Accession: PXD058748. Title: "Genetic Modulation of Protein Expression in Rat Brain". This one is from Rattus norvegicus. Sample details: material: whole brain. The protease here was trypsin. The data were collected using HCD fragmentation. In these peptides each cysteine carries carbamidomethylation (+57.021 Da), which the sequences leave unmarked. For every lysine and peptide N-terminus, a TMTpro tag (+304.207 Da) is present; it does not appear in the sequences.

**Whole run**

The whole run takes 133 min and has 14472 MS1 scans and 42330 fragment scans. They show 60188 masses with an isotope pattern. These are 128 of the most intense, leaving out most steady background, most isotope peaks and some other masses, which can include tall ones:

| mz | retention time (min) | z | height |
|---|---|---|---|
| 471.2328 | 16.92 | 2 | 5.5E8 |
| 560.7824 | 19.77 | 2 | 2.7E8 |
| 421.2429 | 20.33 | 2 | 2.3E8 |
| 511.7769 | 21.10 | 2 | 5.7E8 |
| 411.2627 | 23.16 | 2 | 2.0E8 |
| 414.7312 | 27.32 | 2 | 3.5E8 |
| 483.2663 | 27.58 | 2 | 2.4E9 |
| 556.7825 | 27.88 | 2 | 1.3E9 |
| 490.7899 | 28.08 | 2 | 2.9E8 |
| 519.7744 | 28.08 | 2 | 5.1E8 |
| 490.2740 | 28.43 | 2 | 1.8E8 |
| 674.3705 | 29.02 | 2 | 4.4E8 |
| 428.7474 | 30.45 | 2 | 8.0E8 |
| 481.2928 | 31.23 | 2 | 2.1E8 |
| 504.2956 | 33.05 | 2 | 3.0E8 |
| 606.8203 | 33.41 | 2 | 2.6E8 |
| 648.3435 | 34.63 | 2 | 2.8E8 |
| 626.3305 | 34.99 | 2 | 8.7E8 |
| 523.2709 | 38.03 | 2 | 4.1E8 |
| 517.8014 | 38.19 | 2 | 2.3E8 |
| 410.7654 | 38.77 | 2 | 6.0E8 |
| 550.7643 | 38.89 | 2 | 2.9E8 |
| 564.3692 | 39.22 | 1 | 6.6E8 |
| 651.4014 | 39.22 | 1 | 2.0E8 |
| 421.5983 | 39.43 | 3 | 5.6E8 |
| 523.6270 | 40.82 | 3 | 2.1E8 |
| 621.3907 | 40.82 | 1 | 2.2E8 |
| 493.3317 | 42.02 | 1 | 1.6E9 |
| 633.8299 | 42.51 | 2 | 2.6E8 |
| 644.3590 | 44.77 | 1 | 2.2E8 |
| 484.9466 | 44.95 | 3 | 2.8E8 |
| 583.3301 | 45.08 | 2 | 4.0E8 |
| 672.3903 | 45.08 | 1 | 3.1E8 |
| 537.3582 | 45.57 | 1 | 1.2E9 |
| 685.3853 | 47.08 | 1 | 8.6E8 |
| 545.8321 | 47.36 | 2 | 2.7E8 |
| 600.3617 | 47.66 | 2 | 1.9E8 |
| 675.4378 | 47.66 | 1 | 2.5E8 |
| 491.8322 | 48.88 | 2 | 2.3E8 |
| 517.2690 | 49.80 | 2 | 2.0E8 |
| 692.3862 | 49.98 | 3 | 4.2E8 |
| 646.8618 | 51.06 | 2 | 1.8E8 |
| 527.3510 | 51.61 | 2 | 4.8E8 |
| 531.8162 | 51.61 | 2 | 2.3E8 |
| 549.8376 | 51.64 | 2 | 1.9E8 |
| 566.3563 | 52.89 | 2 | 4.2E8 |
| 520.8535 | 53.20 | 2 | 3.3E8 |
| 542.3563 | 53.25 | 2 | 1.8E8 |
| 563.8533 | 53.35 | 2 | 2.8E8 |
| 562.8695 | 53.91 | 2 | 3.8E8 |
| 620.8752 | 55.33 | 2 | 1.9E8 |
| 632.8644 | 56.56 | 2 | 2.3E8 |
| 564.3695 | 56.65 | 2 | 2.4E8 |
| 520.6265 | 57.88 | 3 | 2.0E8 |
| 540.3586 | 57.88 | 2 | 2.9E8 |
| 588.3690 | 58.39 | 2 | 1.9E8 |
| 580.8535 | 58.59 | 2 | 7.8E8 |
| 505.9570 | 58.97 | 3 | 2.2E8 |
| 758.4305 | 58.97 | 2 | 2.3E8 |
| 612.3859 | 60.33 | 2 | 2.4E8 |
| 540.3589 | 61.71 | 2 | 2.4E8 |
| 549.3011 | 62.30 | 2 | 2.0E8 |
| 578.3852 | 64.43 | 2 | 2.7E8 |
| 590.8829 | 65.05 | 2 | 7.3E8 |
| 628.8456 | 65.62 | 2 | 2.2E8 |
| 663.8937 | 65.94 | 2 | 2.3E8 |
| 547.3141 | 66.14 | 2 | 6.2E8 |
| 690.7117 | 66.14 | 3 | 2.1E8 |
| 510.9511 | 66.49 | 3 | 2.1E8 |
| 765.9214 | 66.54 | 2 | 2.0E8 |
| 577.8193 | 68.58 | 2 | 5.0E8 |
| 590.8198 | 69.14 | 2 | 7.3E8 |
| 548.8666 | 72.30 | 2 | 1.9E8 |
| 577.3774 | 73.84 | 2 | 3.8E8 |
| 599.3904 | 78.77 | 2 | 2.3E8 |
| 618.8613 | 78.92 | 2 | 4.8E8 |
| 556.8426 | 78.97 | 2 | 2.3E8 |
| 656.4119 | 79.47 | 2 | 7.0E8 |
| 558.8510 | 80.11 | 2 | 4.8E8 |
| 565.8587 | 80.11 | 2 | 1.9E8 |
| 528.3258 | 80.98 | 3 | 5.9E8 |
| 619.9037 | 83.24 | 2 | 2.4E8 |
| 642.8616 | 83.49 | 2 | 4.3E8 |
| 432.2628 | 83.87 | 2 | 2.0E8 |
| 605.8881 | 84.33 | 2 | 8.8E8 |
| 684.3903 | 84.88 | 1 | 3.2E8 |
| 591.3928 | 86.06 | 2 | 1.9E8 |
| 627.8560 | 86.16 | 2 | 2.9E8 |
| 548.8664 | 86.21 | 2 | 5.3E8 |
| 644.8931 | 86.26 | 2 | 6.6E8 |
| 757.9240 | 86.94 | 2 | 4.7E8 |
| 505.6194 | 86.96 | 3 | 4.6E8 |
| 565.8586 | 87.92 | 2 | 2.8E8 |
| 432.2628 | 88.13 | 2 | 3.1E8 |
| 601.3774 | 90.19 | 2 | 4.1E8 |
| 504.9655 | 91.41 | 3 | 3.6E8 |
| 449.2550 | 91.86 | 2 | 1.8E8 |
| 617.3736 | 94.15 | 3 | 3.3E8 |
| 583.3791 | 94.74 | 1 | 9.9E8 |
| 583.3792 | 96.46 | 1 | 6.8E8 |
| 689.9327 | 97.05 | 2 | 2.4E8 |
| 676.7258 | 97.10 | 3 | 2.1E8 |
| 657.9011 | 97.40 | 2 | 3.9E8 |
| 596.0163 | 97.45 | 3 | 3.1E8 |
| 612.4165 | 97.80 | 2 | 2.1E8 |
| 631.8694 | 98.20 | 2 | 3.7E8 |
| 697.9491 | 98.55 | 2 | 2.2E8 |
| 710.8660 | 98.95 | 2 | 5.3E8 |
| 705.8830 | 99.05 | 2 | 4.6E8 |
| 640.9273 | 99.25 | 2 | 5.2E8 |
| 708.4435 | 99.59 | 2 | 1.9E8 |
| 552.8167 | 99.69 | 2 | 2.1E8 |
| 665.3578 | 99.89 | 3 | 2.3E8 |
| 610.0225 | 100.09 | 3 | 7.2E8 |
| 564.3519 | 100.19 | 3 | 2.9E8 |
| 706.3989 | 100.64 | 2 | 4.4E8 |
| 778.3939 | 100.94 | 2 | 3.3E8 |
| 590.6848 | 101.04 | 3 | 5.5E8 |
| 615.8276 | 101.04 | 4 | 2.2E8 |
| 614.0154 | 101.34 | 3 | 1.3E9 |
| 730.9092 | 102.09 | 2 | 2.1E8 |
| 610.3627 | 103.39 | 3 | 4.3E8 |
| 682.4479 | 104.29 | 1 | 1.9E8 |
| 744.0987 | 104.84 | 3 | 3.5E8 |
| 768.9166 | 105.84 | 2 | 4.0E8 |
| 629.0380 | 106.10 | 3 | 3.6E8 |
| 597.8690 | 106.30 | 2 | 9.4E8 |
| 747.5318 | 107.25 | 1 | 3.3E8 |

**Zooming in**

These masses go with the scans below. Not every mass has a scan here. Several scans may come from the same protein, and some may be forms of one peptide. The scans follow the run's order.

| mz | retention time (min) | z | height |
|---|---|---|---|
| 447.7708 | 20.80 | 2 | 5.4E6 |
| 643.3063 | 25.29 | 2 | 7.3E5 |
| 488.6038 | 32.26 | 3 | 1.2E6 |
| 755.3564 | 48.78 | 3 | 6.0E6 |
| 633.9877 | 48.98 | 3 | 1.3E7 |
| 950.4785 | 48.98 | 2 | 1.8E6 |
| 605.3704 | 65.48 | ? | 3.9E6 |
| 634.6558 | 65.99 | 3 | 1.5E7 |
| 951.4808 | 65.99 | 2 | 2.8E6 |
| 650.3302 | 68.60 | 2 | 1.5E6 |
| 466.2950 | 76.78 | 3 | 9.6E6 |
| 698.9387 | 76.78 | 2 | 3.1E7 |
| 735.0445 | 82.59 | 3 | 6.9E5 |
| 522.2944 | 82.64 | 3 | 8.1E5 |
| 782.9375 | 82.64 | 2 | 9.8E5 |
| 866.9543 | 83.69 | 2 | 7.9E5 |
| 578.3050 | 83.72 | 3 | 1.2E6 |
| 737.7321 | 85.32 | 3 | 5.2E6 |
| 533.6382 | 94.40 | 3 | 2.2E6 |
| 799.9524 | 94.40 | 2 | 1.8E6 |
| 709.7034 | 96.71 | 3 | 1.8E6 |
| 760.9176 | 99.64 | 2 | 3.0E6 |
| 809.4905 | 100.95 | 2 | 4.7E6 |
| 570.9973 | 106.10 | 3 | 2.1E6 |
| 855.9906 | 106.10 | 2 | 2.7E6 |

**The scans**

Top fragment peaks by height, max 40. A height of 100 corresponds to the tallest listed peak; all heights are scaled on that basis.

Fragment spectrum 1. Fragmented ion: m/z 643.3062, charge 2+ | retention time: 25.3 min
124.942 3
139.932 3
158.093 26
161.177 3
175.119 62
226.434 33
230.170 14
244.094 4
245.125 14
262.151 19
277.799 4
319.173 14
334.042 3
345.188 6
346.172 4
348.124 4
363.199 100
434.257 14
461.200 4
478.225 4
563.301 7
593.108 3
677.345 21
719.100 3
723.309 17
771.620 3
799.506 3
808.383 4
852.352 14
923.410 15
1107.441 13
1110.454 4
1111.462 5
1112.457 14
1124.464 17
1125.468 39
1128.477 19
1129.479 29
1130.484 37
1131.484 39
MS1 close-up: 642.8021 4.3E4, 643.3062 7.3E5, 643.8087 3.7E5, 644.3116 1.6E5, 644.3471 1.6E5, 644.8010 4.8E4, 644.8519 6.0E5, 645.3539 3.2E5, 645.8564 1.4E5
Candidates, best first: {"EENMDTSR": "high"}
From: Zyg-11 related, cell cycle regulator (Zer1, A0ABK0LLN4)
Assigned peaks: [(158.093, "y1-NH3"), (175.119, "y1"), (244.094, "int(EN)"), (245.125, "y2-NH3"), (262.151, "y2"), (345.188, "y3-H2O"), (346.172, "y3-NH3"), (348.124, "int(MDT)"), (363.199, "y3"), (434.257, "b1"), (461.200, "y4-NH3"), (478.225, "y4"), (563.301, "b2"), (677.345, "b3"), (723.309, "y6"), (808.383, "b4"), (852.352, "y7"), (923.410, "b5")]

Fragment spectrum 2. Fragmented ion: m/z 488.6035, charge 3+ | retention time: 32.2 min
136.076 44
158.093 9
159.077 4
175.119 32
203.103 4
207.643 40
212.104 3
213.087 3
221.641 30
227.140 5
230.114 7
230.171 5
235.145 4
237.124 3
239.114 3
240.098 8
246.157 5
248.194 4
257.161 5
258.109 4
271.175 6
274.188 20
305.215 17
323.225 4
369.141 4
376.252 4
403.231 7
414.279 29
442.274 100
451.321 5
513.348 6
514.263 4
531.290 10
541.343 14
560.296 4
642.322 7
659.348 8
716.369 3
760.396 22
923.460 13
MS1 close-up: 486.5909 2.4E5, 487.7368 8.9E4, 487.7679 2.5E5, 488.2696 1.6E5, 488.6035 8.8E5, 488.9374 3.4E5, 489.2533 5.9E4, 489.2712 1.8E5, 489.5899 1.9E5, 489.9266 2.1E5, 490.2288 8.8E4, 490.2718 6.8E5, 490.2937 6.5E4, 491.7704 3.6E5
Candidates, best first: {"HVYTQQEVR": "high"}
From: FIG4 phosphoinositide 5-phosphatase (Fig4, A6KTC8)
Assigned peaks: [(136.076, "Y immonium"), (158.093, "y1-NH3"), (175.119, "y1"), (212.104, "int(TQ-H2O)"), (221.641, "b1^2+"), (230.114, "int(TQ)"), (240.098, "int(QE-H2O)"), (257.161, "y2-NH3"), (258.109, "int(QE)"), (271.175, "b2^2+"), (274.188, "y2"), (305.215, "whole tag"), (403.231, "y3"), (414.279, "a1"), (442.274, "b1"), (513.348, "a2"), (514.263, "y4-NH3"), (531.290, "y4"), (541.343, "b2"), (642.322, "y5-NH3"), (659.348, "y5"), (760.396, "y6"), (923.460, "y7")]

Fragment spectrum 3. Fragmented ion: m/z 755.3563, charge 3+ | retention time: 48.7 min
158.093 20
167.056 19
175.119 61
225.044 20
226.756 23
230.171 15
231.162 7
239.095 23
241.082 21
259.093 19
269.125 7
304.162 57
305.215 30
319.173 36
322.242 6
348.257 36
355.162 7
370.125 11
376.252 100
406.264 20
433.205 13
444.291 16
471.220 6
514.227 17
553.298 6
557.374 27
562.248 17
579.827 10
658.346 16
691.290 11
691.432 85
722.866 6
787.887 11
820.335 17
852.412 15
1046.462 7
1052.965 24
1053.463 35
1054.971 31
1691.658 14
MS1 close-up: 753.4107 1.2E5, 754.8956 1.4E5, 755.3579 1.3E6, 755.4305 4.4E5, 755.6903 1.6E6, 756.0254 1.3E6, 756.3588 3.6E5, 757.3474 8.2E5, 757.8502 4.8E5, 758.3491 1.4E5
Candidates, best first: {"RLPEQEEEEEEEEER": "high"}
From: Protein phosphatase 1F (Ppm1f, Q9WVR7)
Assigned peaks: [(158.093, "y1-NH3"), (175.119, "y1"), (231.162, "b1^2+"), (304.162, "y2"), (305.215, "whole tag"), (355.162, "int(PEQ)"), (433.205, "y3"), (557.374, "b2-NH3"), (562.248, "y4"), (658.346, "b8^2+"), (691.290, "y5"), (722.866, "b9^2+"), (820.335, "y6")]

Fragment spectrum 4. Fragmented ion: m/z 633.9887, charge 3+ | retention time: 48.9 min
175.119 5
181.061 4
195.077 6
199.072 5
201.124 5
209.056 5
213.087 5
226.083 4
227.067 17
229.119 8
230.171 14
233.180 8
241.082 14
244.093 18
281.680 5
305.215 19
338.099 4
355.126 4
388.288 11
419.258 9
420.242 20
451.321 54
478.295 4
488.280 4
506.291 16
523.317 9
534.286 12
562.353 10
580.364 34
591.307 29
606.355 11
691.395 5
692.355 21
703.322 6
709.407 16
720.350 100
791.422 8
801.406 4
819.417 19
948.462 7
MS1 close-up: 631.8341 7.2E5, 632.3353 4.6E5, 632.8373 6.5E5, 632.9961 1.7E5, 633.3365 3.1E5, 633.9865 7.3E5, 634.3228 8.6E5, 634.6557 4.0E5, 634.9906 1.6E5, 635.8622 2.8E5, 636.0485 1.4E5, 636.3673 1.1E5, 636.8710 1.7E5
Candidates, best first: {"DNGEVEDQEEK": "high"}
From: non-specific serine/threonine protein kinase (Srpk2, A0A8I5ZPE5)
Assigned peaks: [(201.124, "int(EV-CO)"), (229.119, "int(EV)"), (244.093, "int(DQ)"), (281.680, "y2-H2O^2+"), (305.215, "whole tag"), (420.242, "b1"), (451.321, "y1"), (506.291, "a2"), (534.286, "b2"), (562.353, "y2-H2O"), (580.364, "y2"), (591.307, "b3"), (691.395, "y3-H2O"), (692.355, "a4"), (703.322, "b4-NH3"), (709.407, "y3"), (720.350, "b4"), (791.422, "a5"), (801.406, "b5-H2O"), (819.417, "b5"), (948.462, "b6")]

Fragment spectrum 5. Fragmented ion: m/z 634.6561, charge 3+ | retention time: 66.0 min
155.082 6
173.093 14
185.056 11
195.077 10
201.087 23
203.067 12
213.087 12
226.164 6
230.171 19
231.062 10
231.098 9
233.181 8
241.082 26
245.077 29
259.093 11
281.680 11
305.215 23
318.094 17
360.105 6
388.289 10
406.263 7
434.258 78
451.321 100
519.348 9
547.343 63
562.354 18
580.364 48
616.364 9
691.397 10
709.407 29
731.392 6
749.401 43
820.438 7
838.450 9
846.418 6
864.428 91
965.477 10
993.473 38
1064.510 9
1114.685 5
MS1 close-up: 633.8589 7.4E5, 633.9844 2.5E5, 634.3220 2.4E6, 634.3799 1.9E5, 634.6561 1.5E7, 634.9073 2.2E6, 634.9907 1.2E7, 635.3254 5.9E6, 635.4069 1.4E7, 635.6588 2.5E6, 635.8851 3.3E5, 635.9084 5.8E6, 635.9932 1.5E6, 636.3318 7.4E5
Candidates, best first: {"EISDDEAEEEK": "high"}
From: Heat shock protein HSP 90-beta (Hsp90ab1, P34058)
Assigned peaks: [(173.093, "int(EA-CO)"), (185.056, "int(SD-H2O)"), (201.087, "int(EA)"), (203.067, "int(SD)"), (226.164, "y1^2+"), (231.062, "int(DD)"), (231.098, "int(EE-CO)"), (241.082, "int(EE-H2O)"), (245.077, "int(DE)"), (259.093, "int(EE)"), (281.680, "y2-H2O^2+"), (305.215, "whole tag"), (318.094, "int(SDD)"), (360.105, "int(DDE)"), (406.263, "a1"), (434.258, "b1"), (451.321, "y1"), (519.348, "a2"), (547.343, "b2"), (562.354, "y2-H2O"), (580.364, "y2"), (616.364, "b3-H2O"), (691.397, "y3-H2O"), (709.407, "y3"), (731.392, "b4-H2O"), (749.401, "b4"), (820.438, "y4-H2O"), (838.450, "y4"), (846.418, "b5-H2O"), (864.428, "b5"), (965.477, "a6"), (993.473, "b6"), (1064.510, "b7")]

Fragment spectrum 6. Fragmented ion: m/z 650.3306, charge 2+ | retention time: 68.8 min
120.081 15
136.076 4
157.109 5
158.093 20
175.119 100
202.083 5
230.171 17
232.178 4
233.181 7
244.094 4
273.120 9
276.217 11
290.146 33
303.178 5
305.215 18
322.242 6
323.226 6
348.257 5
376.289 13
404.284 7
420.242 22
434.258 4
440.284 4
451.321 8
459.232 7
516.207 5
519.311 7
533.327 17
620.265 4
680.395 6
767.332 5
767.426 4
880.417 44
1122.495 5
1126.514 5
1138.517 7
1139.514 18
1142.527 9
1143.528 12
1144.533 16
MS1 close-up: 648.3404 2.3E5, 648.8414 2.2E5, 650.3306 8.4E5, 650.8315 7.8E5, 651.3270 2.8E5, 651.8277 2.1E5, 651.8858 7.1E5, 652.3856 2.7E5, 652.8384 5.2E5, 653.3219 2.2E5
Candidates, best first: {"DIFSNEDR": "high"}
From: Sodium/potassium/calcium exchanger 3 (Slc24a3, Q9EPQ0)
Assigned peaks: [(120.081, "F immonium"), (157.109, "y1-H2O"), (158.093, "y1-NH3"), (175.119, "y1"), (202.083, "int(SN)"), (244.094, "int(NE)"), (273.120, "y2-NH3"), (290.146, "y2"), (305.215, "whole tag"), (420.242, "b1"), (516.207, "y4-NH3"), (533.327, "b2"), (620.265, "y5"), (680.395, "b3"), (767.332, "y6"), (767.426, "b4"), (880.417, "y7")]

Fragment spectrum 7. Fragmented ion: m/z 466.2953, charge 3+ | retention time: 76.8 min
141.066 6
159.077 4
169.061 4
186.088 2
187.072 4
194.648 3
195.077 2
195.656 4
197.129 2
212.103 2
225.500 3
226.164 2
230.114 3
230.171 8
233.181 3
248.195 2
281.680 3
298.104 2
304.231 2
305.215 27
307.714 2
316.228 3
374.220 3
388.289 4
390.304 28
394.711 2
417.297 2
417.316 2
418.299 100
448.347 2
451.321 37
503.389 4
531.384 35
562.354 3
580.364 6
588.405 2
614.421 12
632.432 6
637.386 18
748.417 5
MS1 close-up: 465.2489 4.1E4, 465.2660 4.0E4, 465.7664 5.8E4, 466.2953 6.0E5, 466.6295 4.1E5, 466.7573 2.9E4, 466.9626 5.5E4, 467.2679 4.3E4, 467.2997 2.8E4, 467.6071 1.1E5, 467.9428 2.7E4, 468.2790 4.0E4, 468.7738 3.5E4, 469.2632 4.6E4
Candidates, best first: {"IITQGEK": "high"}
From: cAMP-dependent protein kinase type II-alpha regulatory subunit (Prkar2a, P12368)
Assigned peaks: [(159.077, "int(GE-CO)"), (169.061, "int(GE-H2O)"), (186.088, "int(QG)"), (187.072, "int(GE)"), (212.103, "int(TQ-H2O)"), (226.164, "y1^2+"), (230.114, "int(TQ)"), (281.680, "y2-H2O^2+"), (305.215, "whole tag"), (374.220, "y4-H2O^2+"), (390.304, "a1"), (418.299, "b1"), (451.321, "y1"), (503.389, "a2"), (531.384, "b2"), (562.354, "y2-H2O"), (580.364, "y2"), (614.421, "b3-H2O"), (632.432, "b3"), (637.386, "y3"), (748.417, "y4-NH3")]

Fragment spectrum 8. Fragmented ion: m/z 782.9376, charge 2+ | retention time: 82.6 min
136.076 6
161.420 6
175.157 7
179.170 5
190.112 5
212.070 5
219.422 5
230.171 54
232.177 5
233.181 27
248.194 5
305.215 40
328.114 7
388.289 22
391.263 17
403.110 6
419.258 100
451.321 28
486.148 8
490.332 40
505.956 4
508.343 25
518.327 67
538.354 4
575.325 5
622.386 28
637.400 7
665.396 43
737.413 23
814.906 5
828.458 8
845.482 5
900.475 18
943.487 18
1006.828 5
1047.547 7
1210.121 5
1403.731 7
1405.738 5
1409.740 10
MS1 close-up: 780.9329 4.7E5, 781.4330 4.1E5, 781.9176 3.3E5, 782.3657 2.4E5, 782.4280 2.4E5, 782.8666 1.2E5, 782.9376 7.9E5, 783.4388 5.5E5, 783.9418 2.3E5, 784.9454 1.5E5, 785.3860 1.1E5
Candidates, best first: {"NVFYDNGK": "high"}
From: Kinase suppressor of ras 2 (Ksr2, M0RBD3)
Assigned peaks: [(136.076, "Y immonium"), (305.215, "whole tag"), (391.263, "a1"), (419.258, "b1"), (451.321, "y1"), (490.332, "a2"), (508.343, "y2"), (518.327, "b2"), (622.386, "y3"), (637.400, "a3"), (665.396, "b3"), (737.413, "y4"), (828.458, "b4"), (900.475, "y5"), (943.487, "b5"), (1047.547, "y6")]

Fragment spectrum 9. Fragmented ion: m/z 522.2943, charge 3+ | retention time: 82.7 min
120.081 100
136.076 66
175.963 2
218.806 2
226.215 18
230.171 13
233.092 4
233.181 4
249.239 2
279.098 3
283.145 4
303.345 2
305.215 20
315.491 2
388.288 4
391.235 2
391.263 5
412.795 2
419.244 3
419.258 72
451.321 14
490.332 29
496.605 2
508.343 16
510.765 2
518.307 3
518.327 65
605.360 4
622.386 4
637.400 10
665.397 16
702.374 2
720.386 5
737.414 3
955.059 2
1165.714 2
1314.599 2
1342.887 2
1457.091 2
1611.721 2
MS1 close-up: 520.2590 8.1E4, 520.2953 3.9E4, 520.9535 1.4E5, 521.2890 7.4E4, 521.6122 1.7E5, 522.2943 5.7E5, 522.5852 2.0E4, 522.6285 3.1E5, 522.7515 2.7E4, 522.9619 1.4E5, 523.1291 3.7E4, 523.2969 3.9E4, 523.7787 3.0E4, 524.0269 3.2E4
Same neutral mass as scan 8, in a different charge state and at about the same time. The peaks in common include that scan's b1, b2, b3, y1, y2, y3 and y4.
Candidates, best first: {"NVFYDNGK": "high"}
From: Kinase suppressor of ras 2 (Ksr2, M0RBD3)
Assigned peaks: [(120.081, "F immonium"), (136.076, "Y immonium"), (279.098, "int(YD)"), (305.215, "whole tag"), (391.263, "a1"), (419.258, "b1"), (451.321, "y1"), (490.332, "a2"), (508.343, "y2"), (518.327, "b2"), (605.360, "y3-NH3"), (622.386, "y3"), (637.400, "a3"), (665.397, "b3"), (720.386, "y4-NH3"), (737.414, "y4")]

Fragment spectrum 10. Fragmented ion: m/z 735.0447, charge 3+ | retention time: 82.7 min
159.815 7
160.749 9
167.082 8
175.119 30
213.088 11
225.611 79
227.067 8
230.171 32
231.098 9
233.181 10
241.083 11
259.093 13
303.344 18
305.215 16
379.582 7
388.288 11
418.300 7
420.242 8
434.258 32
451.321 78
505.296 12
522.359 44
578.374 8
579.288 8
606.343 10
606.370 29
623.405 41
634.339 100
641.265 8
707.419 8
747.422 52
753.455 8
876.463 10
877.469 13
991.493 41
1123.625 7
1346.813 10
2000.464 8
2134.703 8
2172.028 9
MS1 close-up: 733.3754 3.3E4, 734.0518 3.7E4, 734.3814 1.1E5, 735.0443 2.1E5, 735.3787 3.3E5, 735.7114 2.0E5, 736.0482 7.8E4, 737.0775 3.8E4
Candidates, best first: {"EAELEDTTEEETAK": "high"}
From: non-specific serine/threonine protein kinase (Srpk2, A0A8I5ZPE5)
Assigned peaks: [(213.088, "int(TE-H2O)"), (231.098, "int(TE)"), (241.083, "int(EE-H2O)"), (259.093, "int(EE)"), (305.215, "whole tag"), (434.258, "b1"), (451.321, "y1"), (505.296, "b2"), (522.359, "y2"), (606.343, "a3"), (623.405, "y3"), (634.339, "b3"), (747.422, "b4"), (876.463, "b5"), (991.493, "b6")]

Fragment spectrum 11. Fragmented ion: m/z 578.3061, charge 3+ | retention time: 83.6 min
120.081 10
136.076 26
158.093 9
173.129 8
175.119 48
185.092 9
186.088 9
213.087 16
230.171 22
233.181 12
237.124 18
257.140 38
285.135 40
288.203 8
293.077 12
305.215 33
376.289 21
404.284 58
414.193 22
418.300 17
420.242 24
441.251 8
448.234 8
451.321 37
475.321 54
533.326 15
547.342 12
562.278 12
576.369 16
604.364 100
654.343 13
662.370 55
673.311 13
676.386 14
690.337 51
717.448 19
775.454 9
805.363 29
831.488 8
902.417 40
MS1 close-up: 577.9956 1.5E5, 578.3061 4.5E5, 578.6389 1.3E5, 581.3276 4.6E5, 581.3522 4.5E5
Candidates, best first: {"VAELNPDQNCIR": "high"}
From: Sulfide:quinone oxidoreductase, mitochondrial (Sqor, A0A9K3Y7D1)
Assigned peaks: [(158.093, "y1-NH3"), (175.119, "y1"), (185.092, "int(PD-CO)"), (213.087, "int(PD)"), (288.203, "y2"), (305.215, "whole tag"), (376.289, "a1"), (404.284, "b1"), (448.234, "y3"), (475.321, "b2"), (562.278, "y4"), (576.369, "a3"), (604.364, "b3"), (673.311, "y5-NH3"), (690.337, "y5"), (717.448, "b4"), (805.363, "y6"), (831.488, "b5"), (902.417, "y7")]

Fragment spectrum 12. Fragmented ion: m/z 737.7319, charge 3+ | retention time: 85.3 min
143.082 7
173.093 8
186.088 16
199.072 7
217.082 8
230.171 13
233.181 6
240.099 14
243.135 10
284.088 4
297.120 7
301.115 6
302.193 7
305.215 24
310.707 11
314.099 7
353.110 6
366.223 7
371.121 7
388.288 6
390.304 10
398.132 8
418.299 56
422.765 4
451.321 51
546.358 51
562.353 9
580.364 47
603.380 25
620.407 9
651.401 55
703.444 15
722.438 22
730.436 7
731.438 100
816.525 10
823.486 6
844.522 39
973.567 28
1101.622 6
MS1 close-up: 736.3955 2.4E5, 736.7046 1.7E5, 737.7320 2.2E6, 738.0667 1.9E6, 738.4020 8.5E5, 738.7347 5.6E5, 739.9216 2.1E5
Candidates, best first: {"LQGQLEQGDDTAAEK": "high"}
From: ATP-binding cassette sub-family F member 1 (Abcf1, Q6MG08)
Assigned peaks: [(143.082, "int(AA)"), (173.093, "int(TA)"), (186.088, "int(QG)"), (199.072, "int(DT-H2O)"), (217.082, "int(DT)"), (243.135, "int(LE)"), (301.115, "int(QGD)"), (305.215, "whole tag"), (390.304, "a1"), (418.299, "b1"), (451.321, "y1"), (546.358, "b2"), (562.353, "y2-H2O"), (580.364, "y2"), (603.380, "b3"), (651.401, "y3"), (703.444, "a4"), (722.438, "y4"), (731.438, "b4"), (816.525, "a5"), (823.486, "y5"), (844.522, "b5"), (973.567, "b6"), (1101.622, "b7")]

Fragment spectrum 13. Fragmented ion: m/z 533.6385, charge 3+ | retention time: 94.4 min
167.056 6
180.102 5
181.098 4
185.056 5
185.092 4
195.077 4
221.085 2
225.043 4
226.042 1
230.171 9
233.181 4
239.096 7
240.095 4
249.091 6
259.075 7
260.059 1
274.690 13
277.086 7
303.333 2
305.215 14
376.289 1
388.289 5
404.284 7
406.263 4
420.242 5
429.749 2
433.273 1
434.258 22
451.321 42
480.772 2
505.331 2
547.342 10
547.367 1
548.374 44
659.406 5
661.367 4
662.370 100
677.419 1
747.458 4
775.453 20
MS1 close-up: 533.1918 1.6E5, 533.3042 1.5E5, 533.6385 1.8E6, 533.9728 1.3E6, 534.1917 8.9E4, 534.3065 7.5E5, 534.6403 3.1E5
Candidates, best first: {"ELDIM[Oxidation]EPK": "high"}
From: 26S proteasome non-ATPase regulatory subunit 2 (Psmd2, Q4FZT9)
Assigned peaks: [(249.091, "int(M[Oxidation]E-CO)"), (259.075, "int(M[Oxidation]E-H2O)"), (274.690, "y2^2+"), (277.086, "int(M[Oxidation]E)"), (305.215, "whole tag"), (406.263, "a1"), (434.258, "b1"), (451.321, "y1"), (547.342, "b2"), (548.374, "y2"), (659.406, "y3-H2O"), (662.370, "b3"), (677.419, "y3"), (747.458, "a4"), (775.453, "b4")]

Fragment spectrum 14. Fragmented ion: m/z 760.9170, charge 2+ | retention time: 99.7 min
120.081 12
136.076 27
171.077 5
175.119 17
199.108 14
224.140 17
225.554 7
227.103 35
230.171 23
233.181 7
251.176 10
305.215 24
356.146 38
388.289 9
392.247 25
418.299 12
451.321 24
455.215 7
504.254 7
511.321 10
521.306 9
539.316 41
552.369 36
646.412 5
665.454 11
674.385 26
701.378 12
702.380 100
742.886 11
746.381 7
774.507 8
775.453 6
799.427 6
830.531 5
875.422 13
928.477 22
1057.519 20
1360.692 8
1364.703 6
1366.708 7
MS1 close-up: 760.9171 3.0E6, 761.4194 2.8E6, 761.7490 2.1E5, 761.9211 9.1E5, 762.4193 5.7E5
Candidates, best first: {"LIDELENSQR": "fairly high"}
From: Kinesin-like protein KIF21B (Kif21b, F1M5N7)
Assigned peaks: [(175.119, "y1"), (305.215, "whole tag"), (418.299, "b1"), (504.254, "y4"), (646.412, "b3"), (746.381, "y6"), (775.453, "b4"), (875.422, "y7")]

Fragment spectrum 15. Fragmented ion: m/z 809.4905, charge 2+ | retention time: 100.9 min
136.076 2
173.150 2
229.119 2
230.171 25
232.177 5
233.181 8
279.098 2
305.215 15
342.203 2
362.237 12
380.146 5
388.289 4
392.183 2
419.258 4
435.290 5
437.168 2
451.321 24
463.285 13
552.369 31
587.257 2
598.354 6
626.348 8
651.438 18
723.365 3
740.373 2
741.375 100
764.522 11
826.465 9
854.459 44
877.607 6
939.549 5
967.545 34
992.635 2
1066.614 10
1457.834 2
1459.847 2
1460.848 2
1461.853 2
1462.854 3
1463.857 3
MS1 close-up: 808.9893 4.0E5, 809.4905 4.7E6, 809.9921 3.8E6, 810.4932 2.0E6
Candidates, best first: {"GTYDILVTK": "high"}
From: cAMP-dependent protein kinase type II-alpha regulatory subunit (Prkar2a, P12368)
Assigned peaks: [(136.076, "Y immonium"), (229.119, "int(DI)"), (279.098, "int(YD)"), (305.215, "whole tag"), (342.203, "int(DIL)"), (362.237, "b1"), (380.146, "int(TYD)"), (392.183, "int(YDI)"), (435.290, "a2"), (451.321, "y1"), (463.285, "b2"), (552.369, "y2"), (598.354, "a3"), (626.348, "b3"), (651.438, "y3"), (723.365, "b4-H2O"), (741.375, "b4"), (764.522, "y4"), (826.465, "a5"), (854.459, "b5"), (877.607, "y5"), (939.549, "a6"), (967.545, "b6"), (992.635, "y6"), (1066.614, "b7")]

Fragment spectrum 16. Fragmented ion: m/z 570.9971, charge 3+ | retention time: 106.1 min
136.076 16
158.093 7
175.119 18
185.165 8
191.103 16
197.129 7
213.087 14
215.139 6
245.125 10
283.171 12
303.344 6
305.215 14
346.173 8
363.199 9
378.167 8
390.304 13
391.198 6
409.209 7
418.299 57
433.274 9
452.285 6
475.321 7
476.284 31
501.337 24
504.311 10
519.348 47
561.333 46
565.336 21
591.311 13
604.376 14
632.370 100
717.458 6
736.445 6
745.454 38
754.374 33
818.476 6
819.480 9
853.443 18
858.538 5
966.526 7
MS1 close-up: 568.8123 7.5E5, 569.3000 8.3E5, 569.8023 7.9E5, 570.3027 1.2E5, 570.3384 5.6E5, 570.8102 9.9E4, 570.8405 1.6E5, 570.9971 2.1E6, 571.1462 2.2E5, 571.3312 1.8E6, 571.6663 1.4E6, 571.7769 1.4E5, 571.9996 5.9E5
Candidates, best first: {"GAAGALLVYDITSR": "high"}
From: Ras-related protein Rab-4A (Rab4a, P05714) (or a close relative)
Assigned peaks: [(136.076, "Y immonium"), (158.093, "y1-NH3"), (175.119, "y1"), (197.129, "int(IT-H2O)"), (215.139, "int(IT)"), (245.125, "y2-NH3"), (305.215, "whole tag"), (346.173, "y3-NH3"), (363.199, "y3"), (378.167, "int(VYD)"), (433.274, "b2"), (476.284, "y4"), (504.311, "b3"), (561.333, "b4"), (591.311, "y5"), (604.376, "a5"), (632.370, "b5"), (717.458, "a6"), (745.454, "b6"), (754.374, "y6"), (853.443, "y7"), (858.538, "b7"), (966.526, "y8")]

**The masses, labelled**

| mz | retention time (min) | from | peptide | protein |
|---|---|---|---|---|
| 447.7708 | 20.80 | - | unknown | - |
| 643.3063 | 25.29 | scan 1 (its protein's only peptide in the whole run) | EENMDTSR | Zer1 (rests on one peptide) |
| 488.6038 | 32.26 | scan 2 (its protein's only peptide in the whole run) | HVYTQQEVR | Fig4 (rests on one peptide) |
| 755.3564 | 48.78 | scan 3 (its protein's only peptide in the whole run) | RLPEQEEEEEEEEER | Ppm1f (rests on one peptide) |
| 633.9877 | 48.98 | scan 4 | DNGEVEDQEEK | Srpk2 |
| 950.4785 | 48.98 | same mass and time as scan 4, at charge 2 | DNGEVEDQEEK | Srpk2 |
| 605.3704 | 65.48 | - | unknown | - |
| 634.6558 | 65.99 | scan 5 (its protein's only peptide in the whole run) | EISDDEAEEEK | Hsp90ab1 (rests on one peptide) |
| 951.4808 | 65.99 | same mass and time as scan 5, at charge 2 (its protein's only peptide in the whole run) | EISDDEAEEEK | Hsp90ab1 (rests on one peptide) |
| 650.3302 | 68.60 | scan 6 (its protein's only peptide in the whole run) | DIFSNEDR | Slc24a3 (rests on one peptide) |
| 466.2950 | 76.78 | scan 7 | IITQGEK | Prkar2a |
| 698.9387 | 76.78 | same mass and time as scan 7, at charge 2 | IITQGEK | Prkar2a |
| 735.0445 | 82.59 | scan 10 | EAELEDTTEEETAK | Srpk2 |
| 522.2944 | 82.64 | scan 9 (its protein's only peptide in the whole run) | NVFYDNGK | Ksr2 (rests on one peptide) |
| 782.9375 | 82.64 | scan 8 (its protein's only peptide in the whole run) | NVFYDNGK | Ksr2 (rests on one peptide) |
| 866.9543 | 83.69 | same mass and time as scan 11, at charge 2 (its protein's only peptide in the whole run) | VAELNPDQNCIR | Sqor (rests on one peptide) |
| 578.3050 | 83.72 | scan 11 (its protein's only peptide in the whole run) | VAELNPDQNCIR | Sqor (rests on one peptide) |
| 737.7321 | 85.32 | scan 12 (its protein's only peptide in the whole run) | LQGQLEQGDDTAAEK | Abcf1 (rests on one peptide) |
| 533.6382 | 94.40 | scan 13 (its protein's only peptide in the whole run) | ELDIM[Oxidation]EPK | Psmd2 (rests on one peptide) |
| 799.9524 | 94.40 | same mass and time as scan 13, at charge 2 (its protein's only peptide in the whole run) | ELDIM[Oxidation]EPK | Psmd2 (rests on one peptide) |
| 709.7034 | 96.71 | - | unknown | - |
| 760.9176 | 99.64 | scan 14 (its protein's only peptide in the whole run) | LIDELENSQR | Kif21b (rests on one peptide) |
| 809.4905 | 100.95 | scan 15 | GTYDILVTK | Prkar2a |
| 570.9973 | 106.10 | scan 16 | GAAGALLVYDITSR | Rab4a (or a close relative) |
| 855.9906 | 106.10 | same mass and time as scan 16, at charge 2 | GAAGALLVYDITSR | Rab4a (or a close relative) |

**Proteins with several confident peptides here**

- Scans 4 and 10: 2 peptides of non-specific serine/threonine protein kinase (Srpk2, A0A8I5ZPE5). These scans cover residues 362-386 of its 718 residues.
- Scans 7 and 15: 2 peptides of cAMP-dependent protein kinase type II-alpha regulatory subunit (Prkar2a, P12368). These scans cover residues 179-187 and 285-291 of its 401 residues.